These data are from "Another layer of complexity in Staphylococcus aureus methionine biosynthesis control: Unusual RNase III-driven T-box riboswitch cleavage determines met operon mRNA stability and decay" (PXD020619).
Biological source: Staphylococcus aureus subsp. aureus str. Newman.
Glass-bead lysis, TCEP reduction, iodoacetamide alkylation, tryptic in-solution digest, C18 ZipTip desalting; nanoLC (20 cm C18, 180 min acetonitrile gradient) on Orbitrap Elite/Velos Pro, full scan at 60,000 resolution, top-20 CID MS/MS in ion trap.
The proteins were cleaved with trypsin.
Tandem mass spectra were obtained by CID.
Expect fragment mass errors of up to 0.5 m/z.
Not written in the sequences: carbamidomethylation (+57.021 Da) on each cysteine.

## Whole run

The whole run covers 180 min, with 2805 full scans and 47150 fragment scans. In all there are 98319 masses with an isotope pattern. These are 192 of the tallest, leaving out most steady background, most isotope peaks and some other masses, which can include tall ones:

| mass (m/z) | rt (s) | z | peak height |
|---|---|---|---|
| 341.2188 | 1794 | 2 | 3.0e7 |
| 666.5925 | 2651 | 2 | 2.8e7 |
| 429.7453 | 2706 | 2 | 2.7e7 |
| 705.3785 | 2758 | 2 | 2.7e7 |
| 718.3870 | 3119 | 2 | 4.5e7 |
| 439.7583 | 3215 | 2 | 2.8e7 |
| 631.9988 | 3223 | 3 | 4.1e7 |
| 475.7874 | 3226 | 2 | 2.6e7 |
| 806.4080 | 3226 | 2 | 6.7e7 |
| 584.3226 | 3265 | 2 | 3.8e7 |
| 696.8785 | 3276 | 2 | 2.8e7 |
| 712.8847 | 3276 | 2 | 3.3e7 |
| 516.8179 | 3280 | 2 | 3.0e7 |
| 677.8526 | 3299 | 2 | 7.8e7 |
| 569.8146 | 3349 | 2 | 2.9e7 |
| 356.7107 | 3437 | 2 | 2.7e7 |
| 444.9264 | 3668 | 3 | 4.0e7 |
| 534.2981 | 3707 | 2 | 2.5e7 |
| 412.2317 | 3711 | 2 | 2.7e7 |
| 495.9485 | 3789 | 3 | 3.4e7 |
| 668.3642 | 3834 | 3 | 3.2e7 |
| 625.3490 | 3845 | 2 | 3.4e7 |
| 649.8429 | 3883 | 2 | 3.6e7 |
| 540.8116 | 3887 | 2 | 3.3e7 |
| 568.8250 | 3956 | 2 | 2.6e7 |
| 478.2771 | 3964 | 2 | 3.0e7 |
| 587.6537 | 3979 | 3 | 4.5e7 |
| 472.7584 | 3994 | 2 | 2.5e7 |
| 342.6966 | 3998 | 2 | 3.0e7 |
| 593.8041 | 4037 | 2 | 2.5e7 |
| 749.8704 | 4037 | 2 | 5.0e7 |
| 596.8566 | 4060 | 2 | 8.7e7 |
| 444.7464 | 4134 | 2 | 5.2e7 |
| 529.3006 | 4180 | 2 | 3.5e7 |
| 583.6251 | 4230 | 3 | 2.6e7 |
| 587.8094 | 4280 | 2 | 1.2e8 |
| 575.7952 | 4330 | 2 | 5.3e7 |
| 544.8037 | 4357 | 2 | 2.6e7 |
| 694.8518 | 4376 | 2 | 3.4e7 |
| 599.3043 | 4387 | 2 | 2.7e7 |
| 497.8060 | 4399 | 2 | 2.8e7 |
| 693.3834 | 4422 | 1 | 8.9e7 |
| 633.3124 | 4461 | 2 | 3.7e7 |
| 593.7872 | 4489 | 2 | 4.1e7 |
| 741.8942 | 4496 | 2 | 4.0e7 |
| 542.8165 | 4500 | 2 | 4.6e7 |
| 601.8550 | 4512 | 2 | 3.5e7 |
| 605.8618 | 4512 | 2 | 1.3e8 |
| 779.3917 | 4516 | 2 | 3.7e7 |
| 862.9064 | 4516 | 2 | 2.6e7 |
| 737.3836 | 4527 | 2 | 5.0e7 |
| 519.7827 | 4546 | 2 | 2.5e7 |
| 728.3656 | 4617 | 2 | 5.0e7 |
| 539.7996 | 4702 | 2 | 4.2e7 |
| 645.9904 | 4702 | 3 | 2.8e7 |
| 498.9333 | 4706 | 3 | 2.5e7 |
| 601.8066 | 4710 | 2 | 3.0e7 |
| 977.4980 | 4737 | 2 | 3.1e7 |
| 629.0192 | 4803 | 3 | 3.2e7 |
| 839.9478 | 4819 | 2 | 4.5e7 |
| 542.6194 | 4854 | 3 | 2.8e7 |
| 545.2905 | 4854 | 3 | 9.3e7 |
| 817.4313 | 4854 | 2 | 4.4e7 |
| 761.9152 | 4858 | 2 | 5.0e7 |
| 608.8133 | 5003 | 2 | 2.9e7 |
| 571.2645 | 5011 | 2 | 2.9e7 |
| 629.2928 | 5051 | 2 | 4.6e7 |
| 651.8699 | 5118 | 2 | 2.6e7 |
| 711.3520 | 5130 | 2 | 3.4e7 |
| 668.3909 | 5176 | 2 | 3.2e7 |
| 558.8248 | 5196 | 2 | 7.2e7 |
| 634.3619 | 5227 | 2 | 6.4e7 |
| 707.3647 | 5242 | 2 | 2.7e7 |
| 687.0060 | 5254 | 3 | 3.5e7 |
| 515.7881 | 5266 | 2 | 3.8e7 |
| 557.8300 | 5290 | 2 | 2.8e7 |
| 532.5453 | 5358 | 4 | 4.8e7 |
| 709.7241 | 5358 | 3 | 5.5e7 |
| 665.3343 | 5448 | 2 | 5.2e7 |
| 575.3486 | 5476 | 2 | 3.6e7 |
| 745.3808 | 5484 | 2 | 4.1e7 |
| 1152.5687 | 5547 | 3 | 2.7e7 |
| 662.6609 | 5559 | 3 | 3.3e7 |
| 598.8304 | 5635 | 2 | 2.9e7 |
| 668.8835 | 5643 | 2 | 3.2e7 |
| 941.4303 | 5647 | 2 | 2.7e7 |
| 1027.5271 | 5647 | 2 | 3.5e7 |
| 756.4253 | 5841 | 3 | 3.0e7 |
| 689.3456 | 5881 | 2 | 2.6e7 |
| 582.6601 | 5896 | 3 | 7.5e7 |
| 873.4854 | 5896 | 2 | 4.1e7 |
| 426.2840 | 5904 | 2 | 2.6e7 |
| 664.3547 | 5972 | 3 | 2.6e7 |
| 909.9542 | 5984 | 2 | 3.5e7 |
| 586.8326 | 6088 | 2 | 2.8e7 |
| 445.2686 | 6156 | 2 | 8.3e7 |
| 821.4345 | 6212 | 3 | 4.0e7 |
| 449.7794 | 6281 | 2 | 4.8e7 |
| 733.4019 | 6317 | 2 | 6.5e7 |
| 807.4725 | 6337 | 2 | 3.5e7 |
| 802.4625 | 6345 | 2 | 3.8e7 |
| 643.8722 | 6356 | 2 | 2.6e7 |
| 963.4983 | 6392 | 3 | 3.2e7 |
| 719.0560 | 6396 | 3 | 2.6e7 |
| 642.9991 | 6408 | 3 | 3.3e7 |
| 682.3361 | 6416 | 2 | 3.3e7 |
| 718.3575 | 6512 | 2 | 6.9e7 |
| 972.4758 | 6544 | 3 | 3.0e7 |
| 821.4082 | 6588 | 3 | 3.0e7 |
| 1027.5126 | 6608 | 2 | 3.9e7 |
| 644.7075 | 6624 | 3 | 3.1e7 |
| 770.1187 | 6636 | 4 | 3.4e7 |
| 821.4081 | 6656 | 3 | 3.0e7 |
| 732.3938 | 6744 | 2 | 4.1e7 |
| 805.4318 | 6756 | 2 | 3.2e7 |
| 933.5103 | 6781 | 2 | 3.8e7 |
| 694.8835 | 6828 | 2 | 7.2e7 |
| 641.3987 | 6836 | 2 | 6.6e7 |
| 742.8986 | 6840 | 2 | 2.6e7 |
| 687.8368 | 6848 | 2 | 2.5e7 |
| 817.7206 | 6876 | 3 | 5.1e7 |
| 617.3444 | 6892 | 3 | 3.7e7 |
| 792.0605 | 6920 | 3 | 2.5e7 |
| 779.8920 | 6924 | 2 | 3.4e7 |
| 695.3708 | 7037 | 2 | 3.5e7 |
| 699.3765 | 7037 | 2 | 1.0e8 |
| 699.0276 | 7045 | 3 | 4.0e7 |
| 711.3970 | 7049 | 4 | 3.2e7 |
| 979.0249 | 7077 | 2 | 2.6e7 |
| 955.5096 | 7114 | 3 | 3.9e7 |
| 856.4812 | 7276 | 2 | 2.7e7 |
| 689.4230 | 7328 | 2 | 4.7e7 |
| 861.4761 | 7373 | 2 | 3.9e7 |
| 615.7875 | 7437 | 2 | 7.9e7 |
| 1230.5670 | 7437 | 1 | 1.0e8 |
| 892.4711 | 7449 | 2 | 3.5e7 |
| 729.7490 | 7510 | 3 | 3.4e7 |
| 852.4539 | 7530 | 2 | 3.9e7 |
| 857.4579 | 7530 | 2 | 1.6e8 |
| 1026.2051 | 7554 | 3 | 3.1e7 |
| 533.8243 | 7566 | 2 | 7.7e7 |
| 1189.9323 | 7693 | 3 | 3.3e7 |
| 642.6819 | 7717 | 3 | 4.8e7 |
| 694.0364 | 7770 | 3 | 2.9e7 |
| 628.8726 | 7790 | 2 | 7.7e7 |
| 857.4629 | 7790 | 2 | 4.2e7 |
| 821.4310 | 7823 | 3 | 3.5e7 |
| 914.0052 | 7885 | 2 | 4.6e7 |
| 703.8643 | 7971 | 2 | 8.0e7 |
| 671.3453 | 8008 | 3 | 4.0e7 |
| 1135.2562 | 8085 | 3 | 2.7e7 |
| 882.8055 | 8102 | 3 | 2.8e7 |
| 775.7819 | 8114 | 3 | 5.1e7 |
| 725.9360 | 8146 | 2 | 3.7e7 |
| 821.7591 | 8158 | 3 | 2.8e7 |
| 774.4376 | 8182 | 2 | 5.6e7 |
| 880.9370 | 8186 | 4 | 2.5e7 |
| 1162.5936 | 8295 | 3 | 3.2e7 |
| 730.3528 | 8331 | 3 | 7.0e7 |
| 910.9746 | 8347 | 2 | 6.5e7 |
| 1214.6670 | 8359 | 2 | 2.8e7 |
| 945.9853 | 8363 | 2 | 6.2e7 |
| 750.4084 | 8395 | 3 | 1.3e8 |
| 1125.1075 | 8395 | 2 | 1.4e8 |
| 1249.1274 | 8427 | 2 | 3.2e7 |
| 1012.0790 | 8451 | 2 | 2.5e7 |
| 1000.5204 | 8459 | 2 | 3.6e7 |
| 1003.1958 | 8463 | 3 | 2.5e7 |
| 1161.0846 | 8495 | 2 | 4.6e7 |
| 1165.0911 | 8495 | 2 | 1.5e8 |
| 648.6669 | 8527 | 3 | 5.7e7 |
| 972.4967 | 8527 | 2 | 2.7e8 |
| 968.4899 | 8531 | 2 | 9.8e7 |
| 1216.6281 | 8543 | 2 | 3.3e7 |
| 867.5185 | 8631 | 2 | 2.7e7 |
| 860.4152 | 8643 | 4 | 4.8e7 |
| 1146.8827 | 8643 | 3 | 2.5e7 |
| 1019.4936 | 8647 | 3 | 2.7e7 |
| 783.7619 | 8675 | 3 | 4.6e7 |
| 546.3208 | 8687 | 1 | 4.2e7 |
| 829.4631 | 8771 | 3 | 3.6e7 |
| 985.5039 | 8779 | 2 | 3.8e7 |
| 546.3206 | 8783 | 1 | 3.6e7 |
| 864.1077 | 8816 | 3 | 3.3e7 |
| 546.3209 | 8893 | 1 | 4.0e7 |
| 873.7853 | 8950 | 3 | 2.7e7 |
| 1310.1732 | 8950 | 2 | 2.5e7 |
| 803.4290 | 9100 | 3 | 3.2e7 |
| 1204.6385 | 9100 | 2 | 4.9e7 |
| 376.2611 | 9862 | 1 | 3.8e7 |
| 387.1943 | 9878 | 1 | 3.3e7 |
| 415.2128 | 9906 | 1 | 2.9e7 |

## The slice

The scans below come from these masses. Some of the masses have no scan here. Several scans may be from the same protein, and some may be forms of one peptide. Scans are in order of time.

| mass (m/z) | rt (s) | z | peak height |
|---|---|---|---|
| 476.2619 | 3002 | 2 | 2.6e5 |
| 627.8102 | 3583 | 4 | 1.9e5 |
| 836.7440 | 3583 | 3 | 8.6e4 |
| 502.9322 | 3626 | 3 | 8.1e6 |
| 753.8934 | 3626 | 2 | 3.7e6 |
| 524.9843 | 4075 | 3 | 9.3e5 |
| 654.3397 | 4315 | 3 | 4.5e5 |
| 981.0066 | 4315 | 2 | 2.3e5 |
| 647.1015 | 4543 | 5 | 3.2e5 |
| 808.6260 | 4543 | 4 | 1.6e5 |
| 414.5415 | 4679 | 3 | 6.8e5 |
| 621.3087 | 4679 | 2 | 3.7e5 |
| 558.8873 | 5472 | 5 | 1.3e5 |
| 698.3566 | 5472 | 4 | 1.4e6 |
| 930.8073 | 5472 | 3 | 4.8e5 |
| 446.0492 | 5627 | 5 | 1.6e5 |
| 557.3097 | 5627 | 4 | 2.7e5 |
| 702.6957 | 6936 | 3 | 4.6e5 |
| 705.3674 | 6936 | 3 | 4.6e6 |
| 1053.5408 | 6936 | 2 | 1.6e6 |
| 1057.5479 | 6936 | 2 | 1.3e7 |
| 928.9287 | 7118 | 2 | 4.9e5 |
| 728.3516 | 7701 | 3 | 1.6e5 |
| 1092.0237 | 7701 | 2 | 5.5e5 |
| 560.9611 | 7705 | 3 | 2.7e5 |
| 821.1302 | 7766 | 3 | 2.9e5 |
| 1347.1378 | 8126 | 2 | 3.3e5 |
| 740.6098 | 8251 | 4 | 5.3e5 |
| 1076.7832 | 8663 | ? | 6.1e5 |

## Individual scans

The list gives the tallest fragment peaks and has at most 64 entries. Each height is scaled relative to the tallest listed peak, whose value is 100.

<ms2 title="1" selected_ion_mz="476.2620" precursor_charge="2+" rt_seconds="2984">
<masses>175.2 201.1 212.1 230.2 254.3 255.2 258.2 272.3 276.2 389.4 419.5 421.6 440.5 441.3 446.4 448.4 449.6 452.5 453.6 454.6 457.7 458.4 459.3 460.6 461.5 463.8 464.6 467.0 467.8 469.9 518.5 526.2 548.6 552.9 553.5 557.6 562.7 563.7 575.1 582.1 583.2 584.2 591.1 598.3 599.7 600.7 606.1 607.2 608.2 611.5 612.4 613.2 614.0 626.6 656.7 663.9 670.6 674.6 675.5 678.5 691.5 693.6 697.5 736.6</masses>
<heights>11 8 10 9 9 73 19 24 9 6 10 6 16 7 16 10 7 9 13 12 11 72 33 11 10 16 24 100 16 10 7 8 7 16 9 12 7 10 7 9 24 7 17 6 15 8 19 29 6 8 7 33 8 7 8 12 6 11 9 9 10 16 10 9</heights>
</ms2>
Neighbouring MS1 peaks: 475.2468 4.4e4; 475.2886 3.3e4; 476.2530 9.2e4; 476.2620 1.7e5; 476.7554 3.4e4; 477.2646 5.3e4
Annotated peaks: none
Top candidate: no reliable match

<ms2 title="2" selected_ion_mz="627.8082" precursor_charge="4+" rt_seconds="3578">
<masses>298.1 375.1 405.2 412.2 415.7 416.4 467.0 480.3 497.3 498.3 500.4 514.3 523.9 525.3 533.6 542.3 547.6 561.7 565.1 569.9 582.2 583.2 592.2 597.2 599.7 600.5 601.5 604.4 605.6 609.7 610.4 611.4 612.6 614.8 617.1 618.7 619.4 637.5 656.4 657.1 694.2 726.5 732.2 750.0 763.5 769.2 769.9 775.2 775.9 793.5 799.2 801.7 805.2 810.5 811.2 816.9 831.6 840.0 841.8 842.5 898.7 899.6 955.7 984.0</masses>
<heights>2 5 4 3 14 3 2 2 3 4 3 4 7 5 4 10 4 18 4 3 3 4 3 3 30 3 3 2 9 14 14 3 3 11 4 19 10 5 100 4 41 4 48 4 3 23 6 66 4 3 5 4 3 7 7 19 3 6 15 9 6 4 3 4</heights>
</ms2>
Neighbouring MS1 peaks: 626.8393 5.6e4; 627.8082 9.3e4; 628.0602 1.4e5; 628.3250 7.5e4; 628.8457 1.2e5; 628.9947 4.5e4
Annotated peaks:
* 415.7 = y7++
* 542.3 = b5
* 561.7 = y15+++
* 599.7 = y16+++
* 604.4 = y5
* 656.4 = y18+++
* 694.2 = y19+++
* 732.2 = b14++ or y20+++
* 750.0 = y13++
* 775.2 = y21+++
* 793.5 = y14++
* 841.8 = y15++
* 984.0 = y18++
Top candidate: ANENLGLNPSHEGETDPEK[+8.0142]IAEK[+8.0142]
Certainty: 0.99

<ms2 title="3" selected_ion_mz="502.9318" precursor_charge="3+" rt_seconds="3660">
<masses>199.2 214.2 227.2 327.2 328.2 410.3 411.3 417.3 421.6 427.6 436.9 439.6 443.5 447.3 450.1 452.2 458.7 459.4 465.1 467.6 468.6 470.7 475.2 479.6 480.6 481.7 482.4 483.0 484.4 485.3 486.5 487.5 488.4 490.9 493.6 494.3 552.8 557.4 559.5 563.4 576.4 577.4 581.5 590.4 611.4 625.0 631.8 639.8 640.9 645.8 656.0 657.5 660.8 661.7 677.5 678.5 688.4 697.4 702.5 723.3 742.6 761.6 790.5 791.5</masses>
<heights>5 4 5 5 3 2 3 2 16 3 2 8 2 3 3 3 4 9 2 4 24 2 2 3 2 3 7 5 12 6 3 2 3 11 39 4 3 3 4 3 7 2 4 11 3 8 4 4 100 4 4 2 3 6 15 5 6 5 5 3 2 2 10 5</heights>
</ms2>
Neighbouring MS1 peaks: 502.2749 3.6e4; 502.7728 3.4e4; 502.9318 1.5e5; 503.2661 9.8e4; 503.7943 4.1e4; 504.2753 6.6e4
Annotated peaks:
* 199.2 = a2
* 227.2 = b2
* 439.6 = y8++
* 459.4 = y13-H2O+++
* 484.4 = y4
* 590.4 = y11++
* 640.9 = y12++
Top candidate: LLTGEDGEHAVLSR[+10.0083]
Certainty: 0.99

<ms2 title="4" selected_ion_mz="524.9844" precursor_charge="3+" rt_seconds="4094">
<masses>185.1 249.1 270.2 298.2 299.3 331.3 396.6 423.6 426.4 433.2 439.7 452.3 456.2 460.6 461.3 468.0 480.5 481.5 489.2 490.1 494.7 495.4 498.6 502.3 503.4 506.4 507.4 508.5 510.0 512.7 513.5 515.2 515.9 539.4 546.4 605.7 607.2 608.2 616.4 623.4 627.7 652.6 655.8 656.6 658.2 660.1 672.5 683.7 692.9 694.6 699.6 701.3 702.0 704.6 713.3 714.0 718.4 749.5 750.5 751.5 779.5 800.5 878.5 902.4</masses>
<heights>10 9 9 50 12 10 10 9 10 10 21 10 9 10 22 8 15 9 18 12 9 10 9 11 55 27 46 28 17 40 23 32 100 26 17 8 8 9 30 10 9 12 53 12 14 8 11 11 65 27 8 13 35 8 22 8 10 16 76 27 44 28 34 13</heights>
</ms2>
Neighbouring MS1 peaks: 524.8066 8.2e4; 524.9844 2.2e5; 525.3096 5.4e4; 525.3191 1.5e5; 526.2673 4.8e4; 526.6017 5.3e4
Annotated peaks:
* 270.2 = y2
* 298.2 = y5++
* 461.3 = b9++
* 502.3 = b5
* 546.4 = b11++
* 652.6 = y6 or b13++
* 702.0 = y13++
Top candidate: AVAEMK[+8.0142]LAVGLLVDK[+8.0142]
Certainty: 0.95

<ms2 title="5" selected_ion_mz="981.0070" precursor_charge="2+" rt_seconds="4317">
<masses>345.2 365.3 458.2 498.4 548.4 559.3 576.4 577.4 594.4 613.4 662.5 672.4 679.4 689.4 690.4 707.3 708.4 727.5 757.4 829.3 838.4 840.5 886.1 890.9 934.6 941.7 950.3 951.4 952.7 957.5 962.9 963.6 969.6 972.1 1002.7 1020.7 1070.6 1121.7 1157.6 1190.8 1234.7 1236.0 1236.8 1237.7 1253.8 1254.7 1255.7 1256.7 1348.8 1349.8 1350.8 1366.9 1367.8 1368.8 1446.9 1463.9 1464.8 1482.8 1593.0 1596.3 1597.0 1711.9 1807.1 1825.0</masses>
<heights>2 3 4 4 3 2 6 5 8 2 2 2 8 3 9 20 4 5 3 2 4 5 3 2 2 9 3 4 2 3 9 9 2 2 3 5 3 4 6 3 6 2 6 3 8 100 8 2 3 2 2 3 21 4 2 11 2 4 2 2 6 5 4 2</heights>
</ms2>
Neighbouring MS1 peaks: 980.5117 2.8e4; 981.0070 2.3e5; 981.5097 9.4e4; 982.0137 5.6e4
Annotated peaks:
* 365.3 = b3
* 498.4 = y4
* 576.4 = b5-H2O
* 594.4 = b5
* 613.4 = y5
* 679.4 = a6
* 689.4 = b6-H2O
* 690.4 = b6-NH3
* 707.3 = b6
* 708.4 = b6 isotope
* 727.5 = y6
* 840.5 = y7
* 941.7 = y8
* 972.1 = prec-H2O++
* 1002.7 = b9-H2O
* 1020.7 = b9
* 1070.6 = y9
* 1121.7 = b10
* 1157.6 = y10
* 1234.7 = b11
* 1236.8 = y11-H2O
* 1254.7 = y11
* 1255.7 = y11 isotope
* 1348.8 = b12
* 1350.8 = y12-NH3
* 1367.8 = y12
* 1368.8 = y12 isotope
* 1446.9 = b13-NH3
* 1463.9 = b13
* 1482.8 = y13
* 1593.0 = b14
* 1597.0 = y14
* 1711.9 = y15
* 1825.0 = y16
Top candidate: K[+8.0142]IDNDLPSETLNDETIK[+8.0142]
Certainty: 0.99

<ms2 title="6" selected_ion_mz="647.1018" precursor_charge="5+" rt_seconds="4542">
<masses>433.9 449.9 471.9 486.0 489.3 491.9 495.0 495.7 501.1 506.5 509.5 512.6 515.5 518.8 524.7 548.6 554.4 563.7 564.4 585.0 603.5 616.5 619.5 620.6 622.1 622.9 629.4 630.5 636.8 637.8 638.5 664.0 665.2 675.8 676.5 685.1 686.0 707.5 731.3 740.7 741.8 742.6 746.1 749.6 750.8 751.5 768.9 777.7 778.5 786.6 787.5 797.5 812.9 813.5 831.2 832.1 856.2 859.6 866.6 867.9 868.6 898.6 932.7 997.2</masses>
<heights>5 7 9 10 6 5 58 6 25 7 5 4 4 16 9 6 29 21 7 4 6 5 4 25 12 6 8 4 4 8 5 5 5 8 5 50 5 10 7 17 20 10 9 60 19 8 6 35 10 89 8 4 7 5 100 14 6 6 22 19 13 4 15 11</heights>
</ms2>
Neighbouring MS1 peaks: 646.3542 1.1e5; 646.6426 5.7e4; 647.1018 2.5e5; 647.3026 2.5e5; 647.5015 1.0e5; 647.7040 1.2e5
Annotated peaks:
* 554.4 = y14+++
* 620.6 = y11++
* 685.1 = y12++
* 707.5 = b12++
* 749.6 = y13++
* 786.6 = b14++
* 797.5 = y7
* 831.2 = y14++
* 866.6 = y15++
* 898.6 = y8
* 932.7 = b16++
* 997.2 = b17++
Top candidate: DK[+8.0142]SSHQEVHENNSAYEEIDITHFAEASK[+8.0142]
Certainty: 0.85

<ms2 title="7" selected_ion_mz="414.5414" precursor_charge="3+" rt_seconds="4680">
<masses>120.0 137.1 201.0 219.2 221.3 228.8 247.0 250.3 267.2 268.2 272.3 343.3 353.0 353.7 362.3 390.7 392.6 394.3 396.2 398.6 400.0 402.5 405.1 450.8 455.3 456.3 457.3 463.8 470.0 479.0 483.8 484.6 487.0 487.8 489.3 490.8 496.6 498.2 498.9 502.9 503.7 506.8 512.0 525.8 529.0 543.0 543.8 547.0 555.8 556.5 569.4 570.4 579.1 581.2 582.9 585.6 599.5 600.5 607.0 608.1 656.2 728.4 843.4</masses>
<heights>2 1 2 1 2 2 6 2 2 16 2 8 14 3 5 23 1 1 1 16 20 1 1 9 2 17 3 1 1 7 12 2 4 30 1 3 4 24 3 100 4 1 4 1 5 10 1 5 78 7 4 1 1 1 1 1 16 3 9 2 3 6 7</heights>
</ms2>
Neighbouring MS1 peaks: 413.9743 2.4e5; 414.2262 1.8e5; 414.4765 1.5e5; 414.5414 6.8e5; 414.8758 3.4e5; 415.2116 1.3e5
Annotated peaks:
* 120.0 = F immonium
* 247.0 = b2
* 268.2 = y2
* 487.8 = b8++
* 498.2 = y8++
* 555.8 = y9++
Top candidate: MDFNTHLDLK[+8.0142]
Certainty: 0.99

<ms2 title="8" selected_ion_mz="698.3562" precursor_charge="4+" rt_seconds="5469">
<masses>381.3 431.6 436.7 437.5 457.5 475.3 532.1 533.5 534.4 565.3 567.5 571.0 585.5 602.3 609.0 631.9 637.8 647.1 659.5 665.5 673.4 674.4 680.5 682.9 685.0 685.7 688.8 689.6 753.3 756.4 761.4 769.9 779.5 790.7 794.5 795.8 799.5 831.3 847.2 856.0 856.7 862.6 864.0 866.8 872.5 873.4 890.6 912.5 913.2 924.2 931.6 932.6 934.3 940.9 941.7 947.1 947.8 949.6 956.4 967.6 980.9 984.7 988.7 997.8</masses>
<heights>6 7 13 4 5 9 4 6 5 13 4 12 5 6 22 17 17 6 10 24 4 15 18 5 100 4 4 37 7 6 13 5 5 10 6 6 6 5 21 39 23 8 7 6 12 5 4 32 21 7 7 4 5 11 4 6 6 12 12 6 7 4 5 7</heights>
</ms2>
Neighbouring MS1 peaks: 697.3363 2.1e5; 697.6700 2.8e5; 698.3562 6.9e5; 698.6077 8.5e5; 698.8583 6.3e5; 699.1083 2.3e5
Annotated peaks:
* 609.0 = b16+++
* 631.9 = y12-H2O++ or b17-H2O+++
* 637.8 = b17+++
* 761.4 = y7-H2O
* 790.7 = b14-H2O++
* 847.2 = b15-H2O++
* 856.0 = b15++
* 912.5 = b16++
* 931.6 = y17++
* 956.4 = b17++
* 967.6 = y9
Top candidate: SK[+8.0142]LHLNDLHDSEISLISTSGTFSDR[+10.0083]
Certainty: 0.99

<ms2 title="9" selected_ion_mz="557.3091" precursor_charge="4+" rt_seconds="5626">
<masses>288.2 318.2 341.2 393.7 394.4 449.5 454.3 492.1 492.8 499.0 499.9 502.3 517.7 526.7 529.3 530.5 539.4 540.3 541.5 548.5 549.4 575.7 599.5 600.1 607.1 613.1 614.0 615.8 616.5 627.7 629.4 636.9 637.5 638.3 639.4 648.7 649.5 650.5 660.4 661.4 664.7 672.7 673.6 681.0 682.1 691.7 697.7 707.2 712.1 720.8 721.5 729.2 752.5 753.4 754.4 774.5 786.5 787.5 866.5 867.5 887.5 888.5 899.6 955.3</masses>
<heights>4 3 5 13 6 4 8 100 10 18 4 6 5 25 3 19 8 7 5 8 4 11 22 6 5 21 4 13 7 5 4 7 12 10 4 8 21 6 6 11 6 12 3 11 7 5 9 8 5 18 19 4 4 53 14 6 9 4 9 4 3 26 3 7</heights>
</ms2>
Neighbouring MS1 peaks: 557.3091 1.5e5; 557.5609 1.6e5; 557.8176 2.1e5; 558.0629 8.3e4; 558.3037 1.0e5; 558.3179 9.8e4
Annotated peaks:
* 318.2 = y2
* 454.3 = y11+++
* 492.1 = y12+++
* 499.0 = y8++
* 502.3 = y4
* 526.7 = b13+++
* 530.5 = y13+++
* 575.7 = b14+++
* 599.5 = b15+++
* 613.1 = y10++
* 615.8 = b10++
* 649.5 = y5
* 650.5 = y5 isotope
* 681.0 = y11++
* 720.8 = b12++
* 753.4 = b6
* 754.4 = b6 isotope
* 786.5 = y6
* 787.5 = y6 isotope
* 866.5 = b7
* 867.5 = b7 isotope
* 899.6 = y7
Top candidate: LR[+10.0083]ENDDLK[+8.0142]DIPIHFAIYK[+8.0142]
Certainty: 0.99

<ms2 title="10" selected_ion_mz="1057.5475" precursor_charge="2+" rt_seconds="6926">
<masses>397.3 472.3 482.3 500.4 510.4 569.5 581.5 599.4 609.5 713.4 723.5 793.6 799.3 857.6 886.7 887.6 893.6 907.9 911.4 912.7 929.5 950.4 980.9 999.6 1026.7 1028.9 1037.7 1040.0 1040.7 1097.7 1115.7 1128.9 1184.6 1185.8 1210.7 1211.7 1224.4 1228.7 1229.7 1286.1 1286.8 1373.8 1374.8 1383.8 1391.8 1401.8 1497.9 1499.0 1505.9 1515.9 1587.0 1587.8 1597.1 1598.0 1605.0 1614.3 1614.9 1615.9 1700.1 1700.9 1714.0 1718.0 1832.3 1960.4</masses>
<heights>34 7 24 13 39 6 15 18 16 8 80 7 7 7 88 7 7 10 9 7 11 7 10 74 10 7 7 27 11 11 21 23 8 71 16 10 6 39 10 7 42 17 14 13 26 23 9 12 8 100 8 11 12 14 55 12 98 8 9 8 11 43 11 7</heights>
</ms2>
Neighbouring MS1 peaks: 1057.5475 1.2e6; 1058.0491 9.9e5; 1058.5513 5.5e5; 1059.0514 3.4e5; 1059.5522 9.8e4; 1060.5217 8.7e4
Annotated peaks:
* 397.3 = y3
* 472.3 = a5
* 482.3 = b5-H2O
* 500.4 = b5
* 510.4 = y4
* 581.5 = b6-H2O
* 599.4 = b6
* 609.5 = y5
* 713.4 = b7
* 723.5 = y6
* 857.6 = y15++
* 886.7 = y7
* 887.6 = y7 isotope
* 907.9 = y16++
* 929.5 = b9
* 999.6 = y8
* 1097.7 = b11-H2O
* 1115.7 = b11
* 1128.9 = y9
* 1185.8 = y10
* 1210.7 = b12-H2O
* 1211.7 = b12-H2O isotope
* 1228.7 = b12
* 1229.7 = b12 isotope
* 1286.8 = y11
* 1373.8 = b13-H2O
* 1374.8 = b13-H2O isotope
* 1383.8 = y12-H2O
* 1391.8 = b13
* 1401.8 = y12
* 1497.9 = y13-H2O
* 1505.9 = b14
* 1515.9 = y13
* 1587.0 = b15-H2O
* 1587.8 = b15-NH3
* 1598.0 = y14-NH3
* 1605.0 = b15
* 1614.9 = y14
* 1615.9 = y14 isotope
* 1714.0 = y15
* 1718.0 = b16
Top candidate: ADITVVNDTGELYNVINQK[+8.0142]
Certainty: 0.99

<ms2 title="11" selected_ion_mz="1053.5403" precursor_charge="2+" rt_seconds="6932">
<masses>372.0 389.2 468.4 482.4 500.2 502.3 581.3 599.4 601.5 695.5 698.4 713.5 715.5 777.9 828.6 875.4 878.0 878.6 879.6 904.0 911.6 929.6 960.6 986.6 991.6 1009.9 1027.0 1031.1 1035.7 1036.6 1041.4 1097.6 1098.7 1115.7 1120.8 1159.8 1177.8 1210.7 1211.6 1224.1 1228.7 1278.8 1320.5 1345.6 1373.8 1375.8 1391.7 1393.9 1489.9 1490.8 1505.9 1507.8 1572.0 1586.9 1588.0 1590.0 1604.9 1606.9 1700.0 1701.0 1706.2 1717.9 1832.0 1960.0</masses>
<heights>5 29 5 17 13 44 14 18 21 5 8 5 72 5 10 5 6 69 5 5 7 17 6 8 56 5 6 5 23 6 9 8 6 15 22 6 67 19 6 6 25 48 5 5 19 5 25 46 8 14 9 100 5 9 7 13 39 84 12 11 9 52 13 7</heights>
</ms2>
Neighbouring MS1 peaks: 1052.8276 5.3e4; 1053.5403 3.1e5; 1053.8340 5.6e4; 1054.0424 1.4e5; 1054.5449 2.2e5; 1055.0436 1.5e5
Relative to scan 10, the neutral mass is about 8.01 Da lighter. Recurring here: that scan's b7, b9, b11, b12, b13, b14, b15 and b16. Moved by the same mass: that scan's y3 to 389.2, y4 to 502.3, y5 to 601.5, y6 to 715.5, y7 to 878.6.
Annotated peaks:
* 389.2 = y3
* 482.4 = b5-H2O
* 500.2 = b5
* 502.3 = y4
* 581.3 = b6-H2O
* 599.4 = b6
* 601.5 = y5
* 695.5 = b7-H2O
* 698.4 = y6-NH3
* 713.5 = b7
* 715.5 = y6
* 828.6 = b8
* 878.6 = y7
* 879.6 = y7 isotope
* 904.0 = y16++
* 911.6 = b9-H2O
* 929.6 = b9
* 960.6 = y17++
* 986.6 = b10
* 991.6 = y8
* 1097.6 = b11-H2O
* 1115.7 = b11
* 1120.8 = y9
* 1159.8 = y10-H2O
* 1177.8 = y10
* 1210.7 = b12-H2O
* 1228.7 = b12
* 1278.8 = y11
* 1373.8 = b13-H2O
* 1375.8 = y12-H2O
* 1391.7 = b13
* 1393.9 = y12
* 1489.9 = y13-H2O
* 1490.8 = y13-NH3
* 1505.9 = b14
* 1507.8 = y13
* 1586.9 = b15-H2O
* 1604.9 = b15
* 1606.9 = y14
* 1700.0 = b16-H2O
* 1701.0 = b16-H2O isotope
* 1706.2 = y15
* 1717.9 = b16
* 1832.0 = b17
* 1960.0 = b18
Top candidate: ADITVVNDTGELYNVINQK
Certainty: 0.99

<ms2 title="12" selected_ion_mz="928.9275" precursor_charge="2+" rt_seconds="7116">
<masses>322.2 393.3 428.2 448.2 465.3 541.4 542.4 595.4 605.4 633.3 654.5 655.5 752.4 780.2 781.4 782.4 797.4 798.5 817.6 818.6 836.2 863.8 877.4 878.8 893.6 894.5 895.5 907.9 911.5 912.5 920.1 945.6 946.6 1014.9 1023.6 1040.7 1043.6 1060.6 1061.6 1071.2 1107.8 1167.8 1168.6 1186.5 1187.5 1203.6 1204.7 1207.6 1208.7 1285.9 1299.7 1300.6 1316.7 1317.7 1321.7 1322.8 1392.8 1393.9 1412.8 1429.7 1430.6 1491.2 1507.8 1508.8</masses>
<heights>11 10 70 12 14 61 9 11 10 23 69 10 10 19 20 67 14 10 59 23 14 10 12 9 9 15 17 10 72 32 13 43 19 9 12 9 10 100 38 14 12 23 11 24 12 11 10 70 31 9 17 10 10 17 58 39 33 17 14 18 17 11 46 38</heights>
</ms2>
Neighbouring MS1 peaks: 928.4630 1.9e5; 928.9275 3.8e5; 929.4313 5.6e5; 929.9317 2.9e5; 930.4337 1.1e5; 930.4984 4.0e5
Annotated peaks:
* 322.2 = a2
* 428.2 = y3
* 465.3 = b3
* 541.4 = y4
* 542.4 = y4 isotope
* 633.3 = b5-NH3
* 654.5 = y5
* 655.5 = y5 isotope
* 797.4 = b6
* 817.6 = y6
* 818.6 = y6 isotope
* 836.2 = y13++
* 894.5 = b7-H2O
* 895.5 = b7-NH3
* 920.1 = prec-H2O++
* 945.6 = y7
* 946.6 = y7 isotope
* 1023.6 = b8-NH3
* 1043.6 = y8-NH3
* 1060.6 = y8
* 1061.6 = y8 isotope
* 1186.5 = b9-NH3
* 1187.5 = b9-NH3 isotope
* 1203.6 = b9
* 1204.7 = b9 isotope
* 1207.6 = y9
* 1208.7 = y9 isotope
* 1299.7 = b10-NH3
* 1300.6 = b10-NH3 isotope
* 1316.7 = b10
* 1321.7 = y10
* 1322.8 = y10 isotope
* 1392.8 = y11
* 1393.9 = y11 isotope
* 1412.8 = b11-NH3
* 1429.7 = b11
* 1430.6 = b11 isotope
* 1507.8 = y12
* 1508.8 = y12 isotope
Top candidate: WYDANFDQYLINER[+10.0083]
Certainty: 0.99

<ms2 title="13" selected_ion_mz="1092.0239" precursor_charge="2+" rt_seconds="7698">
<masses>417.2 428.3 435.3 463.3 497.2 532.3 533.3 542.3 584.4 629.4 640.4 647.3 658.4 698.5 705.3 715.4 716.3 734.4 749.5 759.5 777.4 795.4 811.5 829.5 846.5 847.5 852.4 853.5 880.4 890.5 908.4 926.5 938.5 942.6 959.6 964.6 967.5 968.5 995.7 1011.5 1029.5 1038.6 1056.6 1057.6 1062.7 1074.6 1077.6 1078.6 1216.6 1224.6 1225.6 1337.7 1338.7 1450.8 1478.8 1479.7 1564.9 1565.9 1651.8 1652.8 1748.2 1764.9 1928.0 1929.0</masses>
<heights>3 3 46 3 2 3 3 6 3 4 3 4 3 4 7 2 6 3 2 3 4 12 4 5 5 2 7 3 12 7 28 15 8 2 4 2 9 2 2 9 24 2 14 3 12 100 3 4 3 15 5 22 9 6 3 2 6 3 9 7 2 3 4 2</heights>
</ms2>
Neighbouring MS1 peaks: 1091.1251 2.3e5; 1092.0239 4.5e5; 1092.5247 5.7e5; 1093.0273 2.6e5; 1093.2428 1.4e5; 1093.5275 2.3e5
Annotated peaks:
* 428.3 = y4
* 532.3 = b5
* 542.3 = y6
* 705.3 = y7
* 715.4 = b7-H2O
* 716.3 = b7-NH3
* 829.5 = b8-NH3
* 846.5 = b8
* 847.5 = b8 isotope
* 852.4 = y8
* 853.5 = y8 isotope
* 942.6 = b9-NH3
* 959.6 = b9
* 964.6 = y17++
* 967.5 = y9
* 968.5 = y9 isotope
* 1077.6 = y10-H2O
* 1078.6 = y10-NH3
* 1216.6 = b11
* 1224.6 = y11
* 1225.6 = y11 isotope
* 1337.7 = y12
* 1338.7 = y12 isotope
* 1478.8 = b13
* 1479.7 = b13 isotope
* 1564.9 = y14
* 1565.9 = y14 isotope
* 1651.8 = y15
* 1652.8 = y15 isotope
* 1764.9 = y16
Top candidate: SPAYLSNILEQDFYGGGDTK[+8.0142]
Certainty: 0.99

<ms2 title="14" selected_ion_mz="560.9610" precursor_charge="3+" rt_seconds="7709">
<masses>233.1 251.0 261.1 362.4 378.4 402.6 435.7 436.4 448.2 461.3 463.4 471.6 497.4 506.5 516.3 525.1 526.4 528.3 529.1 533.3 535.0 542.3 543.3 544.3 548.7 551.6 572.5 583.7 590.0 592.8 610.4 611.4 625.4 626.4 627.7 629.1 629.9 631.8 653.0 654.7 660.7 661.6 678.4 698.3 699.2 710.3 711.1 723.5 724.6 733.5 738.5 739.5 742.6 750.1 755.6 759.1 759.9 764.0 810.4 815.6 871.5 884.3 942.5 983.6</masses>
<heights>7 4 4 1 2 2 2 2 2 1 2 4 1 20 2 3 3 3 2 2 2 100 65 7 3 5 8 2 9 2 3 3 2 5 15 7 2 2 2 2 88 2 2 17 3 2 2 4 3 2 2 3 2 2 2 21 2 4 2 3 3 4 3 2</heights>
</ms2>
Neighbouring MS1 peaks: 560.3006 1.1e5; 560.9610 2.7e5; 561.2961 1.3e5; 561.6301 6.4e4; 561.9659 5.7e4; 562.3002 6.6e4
Annotated peaks:
* 436.4 = b8++
* 528.3 = b10++
* 626.4 = y5
* 739.5 = y6
* 742.6 = b7
* 871.5 = b8
* 942.5 = b9
Top candidate: HGLSSFIEALEQDVK[+8.0142]
Certainty: 0.75

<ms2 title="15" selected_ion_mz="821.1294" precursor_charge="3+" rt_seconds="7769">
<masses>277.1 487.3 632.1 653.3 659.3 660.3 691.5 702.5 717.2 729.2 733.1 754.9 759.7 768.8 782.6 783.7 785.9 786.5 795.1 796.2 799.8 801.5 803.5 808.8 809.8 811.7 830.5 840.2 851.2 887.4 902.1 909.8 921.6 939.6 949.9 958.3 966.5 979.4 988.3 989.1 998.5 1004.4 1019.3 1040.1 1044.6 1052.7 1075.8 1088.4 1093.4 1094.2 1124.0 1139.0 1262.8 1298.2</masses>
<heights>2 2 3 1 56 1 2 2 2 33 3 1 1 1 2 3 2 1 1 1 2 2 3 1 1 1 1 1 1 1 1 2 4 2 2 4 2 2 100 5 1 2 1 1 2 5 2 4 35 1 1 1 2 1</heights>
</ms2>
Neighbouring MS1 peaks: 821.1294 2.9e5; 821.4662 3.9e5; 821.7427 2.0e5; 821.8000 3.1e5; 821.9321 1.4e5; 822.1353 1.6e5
Annotated peaks:
* 632.1 = y11++
* 659.3 = y19+++
* 717.2 = y13++
* 729.2 = y21+++
* 783.7 = y22+++
* 939.6 = y18++
* 979.4 = y19-H2O++
* 988.3 = y19++
* 1093.4 = y21++
* 1262.8 = y11
Top candidate: LYPIPGGSIMGIPTDIK[+8.0142]PFVTTK[+8.0142]
Certainty: 0.90

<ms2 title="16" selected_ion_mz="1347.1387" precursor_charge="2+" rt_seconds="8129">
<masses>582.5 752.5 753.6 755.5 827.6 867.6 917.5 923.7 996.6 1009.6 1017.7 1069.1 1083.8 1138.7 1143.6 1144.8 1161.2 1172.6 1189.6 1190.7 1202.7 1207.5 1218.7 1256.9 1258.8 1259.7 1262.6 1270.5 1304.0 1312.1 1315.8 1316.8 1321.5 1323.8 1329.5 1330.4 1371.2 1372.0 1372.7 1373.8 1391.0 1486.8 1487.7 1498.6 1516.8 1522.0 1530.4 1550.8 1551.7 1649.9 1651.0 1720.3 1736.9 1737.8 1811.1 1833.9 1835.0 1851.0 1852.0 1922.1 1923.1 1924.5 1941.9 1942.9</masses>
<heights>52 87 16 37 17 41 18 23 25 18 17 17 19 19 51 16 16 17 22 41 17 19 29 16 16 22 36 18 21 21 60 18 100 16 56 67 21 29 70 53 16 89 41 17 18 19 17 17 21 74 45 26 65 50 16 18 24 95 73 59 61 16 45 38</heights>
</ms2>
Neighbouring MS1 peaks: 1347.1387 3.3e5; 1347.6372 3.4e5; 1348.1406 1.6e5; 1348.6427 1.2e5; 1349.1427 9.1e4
Annotated peaks:
* 582.5 = y5
* 752.5 = y7
* 753.6 = y7 isotope
* 755.5 = b7-NH3
* 867.6 = y8
* 996.6 = y9
* 1143.6 = y10
* 1144.8 = y10 isotope
* 1189.6 = b11-H2O
* 1190.7 = b11-NH3
* 1207.5 = b11
* 1258.8 = y11
* 1262.6 = y23++
* 1315.8 = y12
* 1316.8 = y12 isotope
* 1372.7 = y13
* 1373.8 = y13 isotope
* 1486.8 = y14
* 1487.7 = y14 isotope
* 1550.8 = b15
* 1551.7 = b15 isotope
* 1649.9 = y15
* 1651.0 = y15 isotope
* 1736.9 = y16
* 1737.8 = y16 isotope
* 1833.9 = y17-NH3
* 1835.0 = y17-NH3 isotope
* 1851.0 = y17
* 1852.0 = y17 isotope
* 1922.1 = y18
* 1923.1 = y18 isotope
* 1941.9 = b18
* 1942.9 = b18 isotope
Top candidate: GLLQDNMANSYNGGDFEDGLLNLSK[+8.0142]
Certainty: 0.99

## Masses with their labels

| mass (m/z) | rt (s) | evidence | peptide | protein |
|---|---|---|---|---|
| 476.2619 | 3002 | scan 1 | unknown | - |
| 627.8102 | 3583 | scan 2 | ANENLGLNPSHEGETDPEK[+8.0142]IAEK[+8.0142] | camS |
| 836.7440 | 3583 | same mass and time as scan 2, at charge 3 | ANENLGLNPSHEGETDPEK[+8.0142]IAEK[+8.0142] | camS |
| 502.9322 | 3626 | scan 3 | LLTGEDGEHAVLSR[+10.0083] | SAV0387 |
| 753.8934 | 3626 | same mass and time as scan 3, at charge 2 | LLTGEDGEHAVLSR[+10.0083] | SAV0387 |
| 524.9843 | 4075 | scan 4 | AVAEMK[+8.0142]LAVGLLVDK[+8.0142] | Uncharacterized protein (A0A0H3K7D8) |
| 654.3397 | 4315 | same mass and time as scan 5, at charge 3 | K[+8.0142]IDNDLPSETLNDETIK[+8.0142] | Acetyltransferase (A0A0H3KIZ0) |
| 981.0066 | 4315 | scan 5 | K[+8.0142]IDNDLPSETLNDETIK[+8.0142] | Acetyltransferase (A0A0H3KIZ0) |
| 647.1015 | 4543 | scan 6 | DK[+8.0142]SSHQEVHENNSAYEEIDITHFAEASK[+8.0142] | a variant or close relative of SAV0387 |
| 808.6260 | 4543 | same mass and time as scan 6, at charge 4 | DK[+8.0142]SSHQEVHENNSAYEEIDITHFAEASK[+8.0142] | a variant or close relative of SAV0387 |
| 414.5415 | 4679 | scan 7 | MDFNTHLDLK[+8.0142] | Uncharacterized protein (A0A0H3K7D8) |
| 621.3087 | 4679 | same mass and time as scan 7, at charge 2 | MDFNTHLDLK[+8.0142] | Uncharacterized protein (A0A0H3K7D8) |
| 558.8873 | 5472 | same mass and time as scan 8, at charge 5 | SK[+8.0142]LHLNDLHDSEISLISTSGTFSDR[+10.0083] | SAV0387 |
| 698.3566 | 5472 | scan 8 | SK[+8.0142]LHLNDLHDSEISLISTSGTFSDR[+10.0083] | SAV0387 |
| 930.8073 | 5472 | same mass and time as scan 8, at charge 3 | SK[+8.0142]LHLNDLHDSEISLISTSGTFSDR[+10.0083] | SAV0387 |
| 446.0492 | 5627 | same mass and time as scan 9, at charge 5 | LR[+10.0083]ENDDLK[+8.0142]DIPIHFAIYK[+8.0142] | camS |
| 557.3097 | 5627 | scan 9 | LR[+10.0083]ENDDLK[+8.0142]DIPIHFAIYK[+8.0142] | camS |
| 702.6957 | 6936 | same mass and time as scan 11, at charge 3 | ADITVVNDTGELYNVINQK | SAV0387 |
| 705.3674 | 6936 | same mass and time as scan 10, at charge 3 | ADITVVNDTGELYNVINQK[+8.0142] | SAV0387 |
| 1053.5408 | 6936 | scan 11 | ADITVVNDTGELYNVINQK | SAV0387 |
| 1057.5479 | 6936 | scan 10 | ADITVVNDTGELYNVINQK[+8.0142] | SAV0387 |
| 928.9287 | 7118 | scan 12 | WYDANFDQYLINER[+10.0083] | Acetyltransferase (A0A0H3KIZ0) |
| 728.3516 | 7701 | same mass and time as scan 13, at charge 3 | SPAYLSNILEQDFYGGGDTK[+8.0142] | camS |
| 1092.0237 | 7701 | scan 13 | SPAYLSNILEQDFYGGGDTK[+8.0142] | camS |
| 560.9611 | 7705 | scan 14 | HGLSSFIEALEQDVK[+8.0142] (uncertain) | hemY, if the peptide is right |
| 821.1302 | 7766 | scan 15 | LYPIPGGSIMGIPTDIK[+8.0142]PFVTTK[+8.0142] | hemY |
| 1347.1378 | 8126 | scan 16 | GLLQDNMANSYNGGDFEDGLLNLSK[+8.0142] | camS |
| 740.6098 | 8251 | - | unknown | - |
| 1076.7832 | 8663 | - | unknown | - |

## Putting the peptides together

- Scans 2, 9, 13 and 16: 4 peptides of CamS sex pheromone cAM373 (camS, A0A0H3KHJ9). These scans cover residues 67-91, 138-180 and 232-249 of its 399 residues.
- Scans 3, 6, 8, 10 and 11: 4 peptides of UPF0355 protein SAV0387 (SAV0387, Q99WJ2) or of its close relatives.
- Scans 4 and 7: 2 peptides of Uncharacterized protein (NWMN_0632, A0A0H3K7D8). These scans cover residues 30-39 and 119-133 of its 205 residues.
- Scans 5 and 12: 2 peptides of Acetyltransferase (NWMN_2455, A0A0H3KIZ0). These scans cover residues 12-25 and 183-199 of its 199 residues.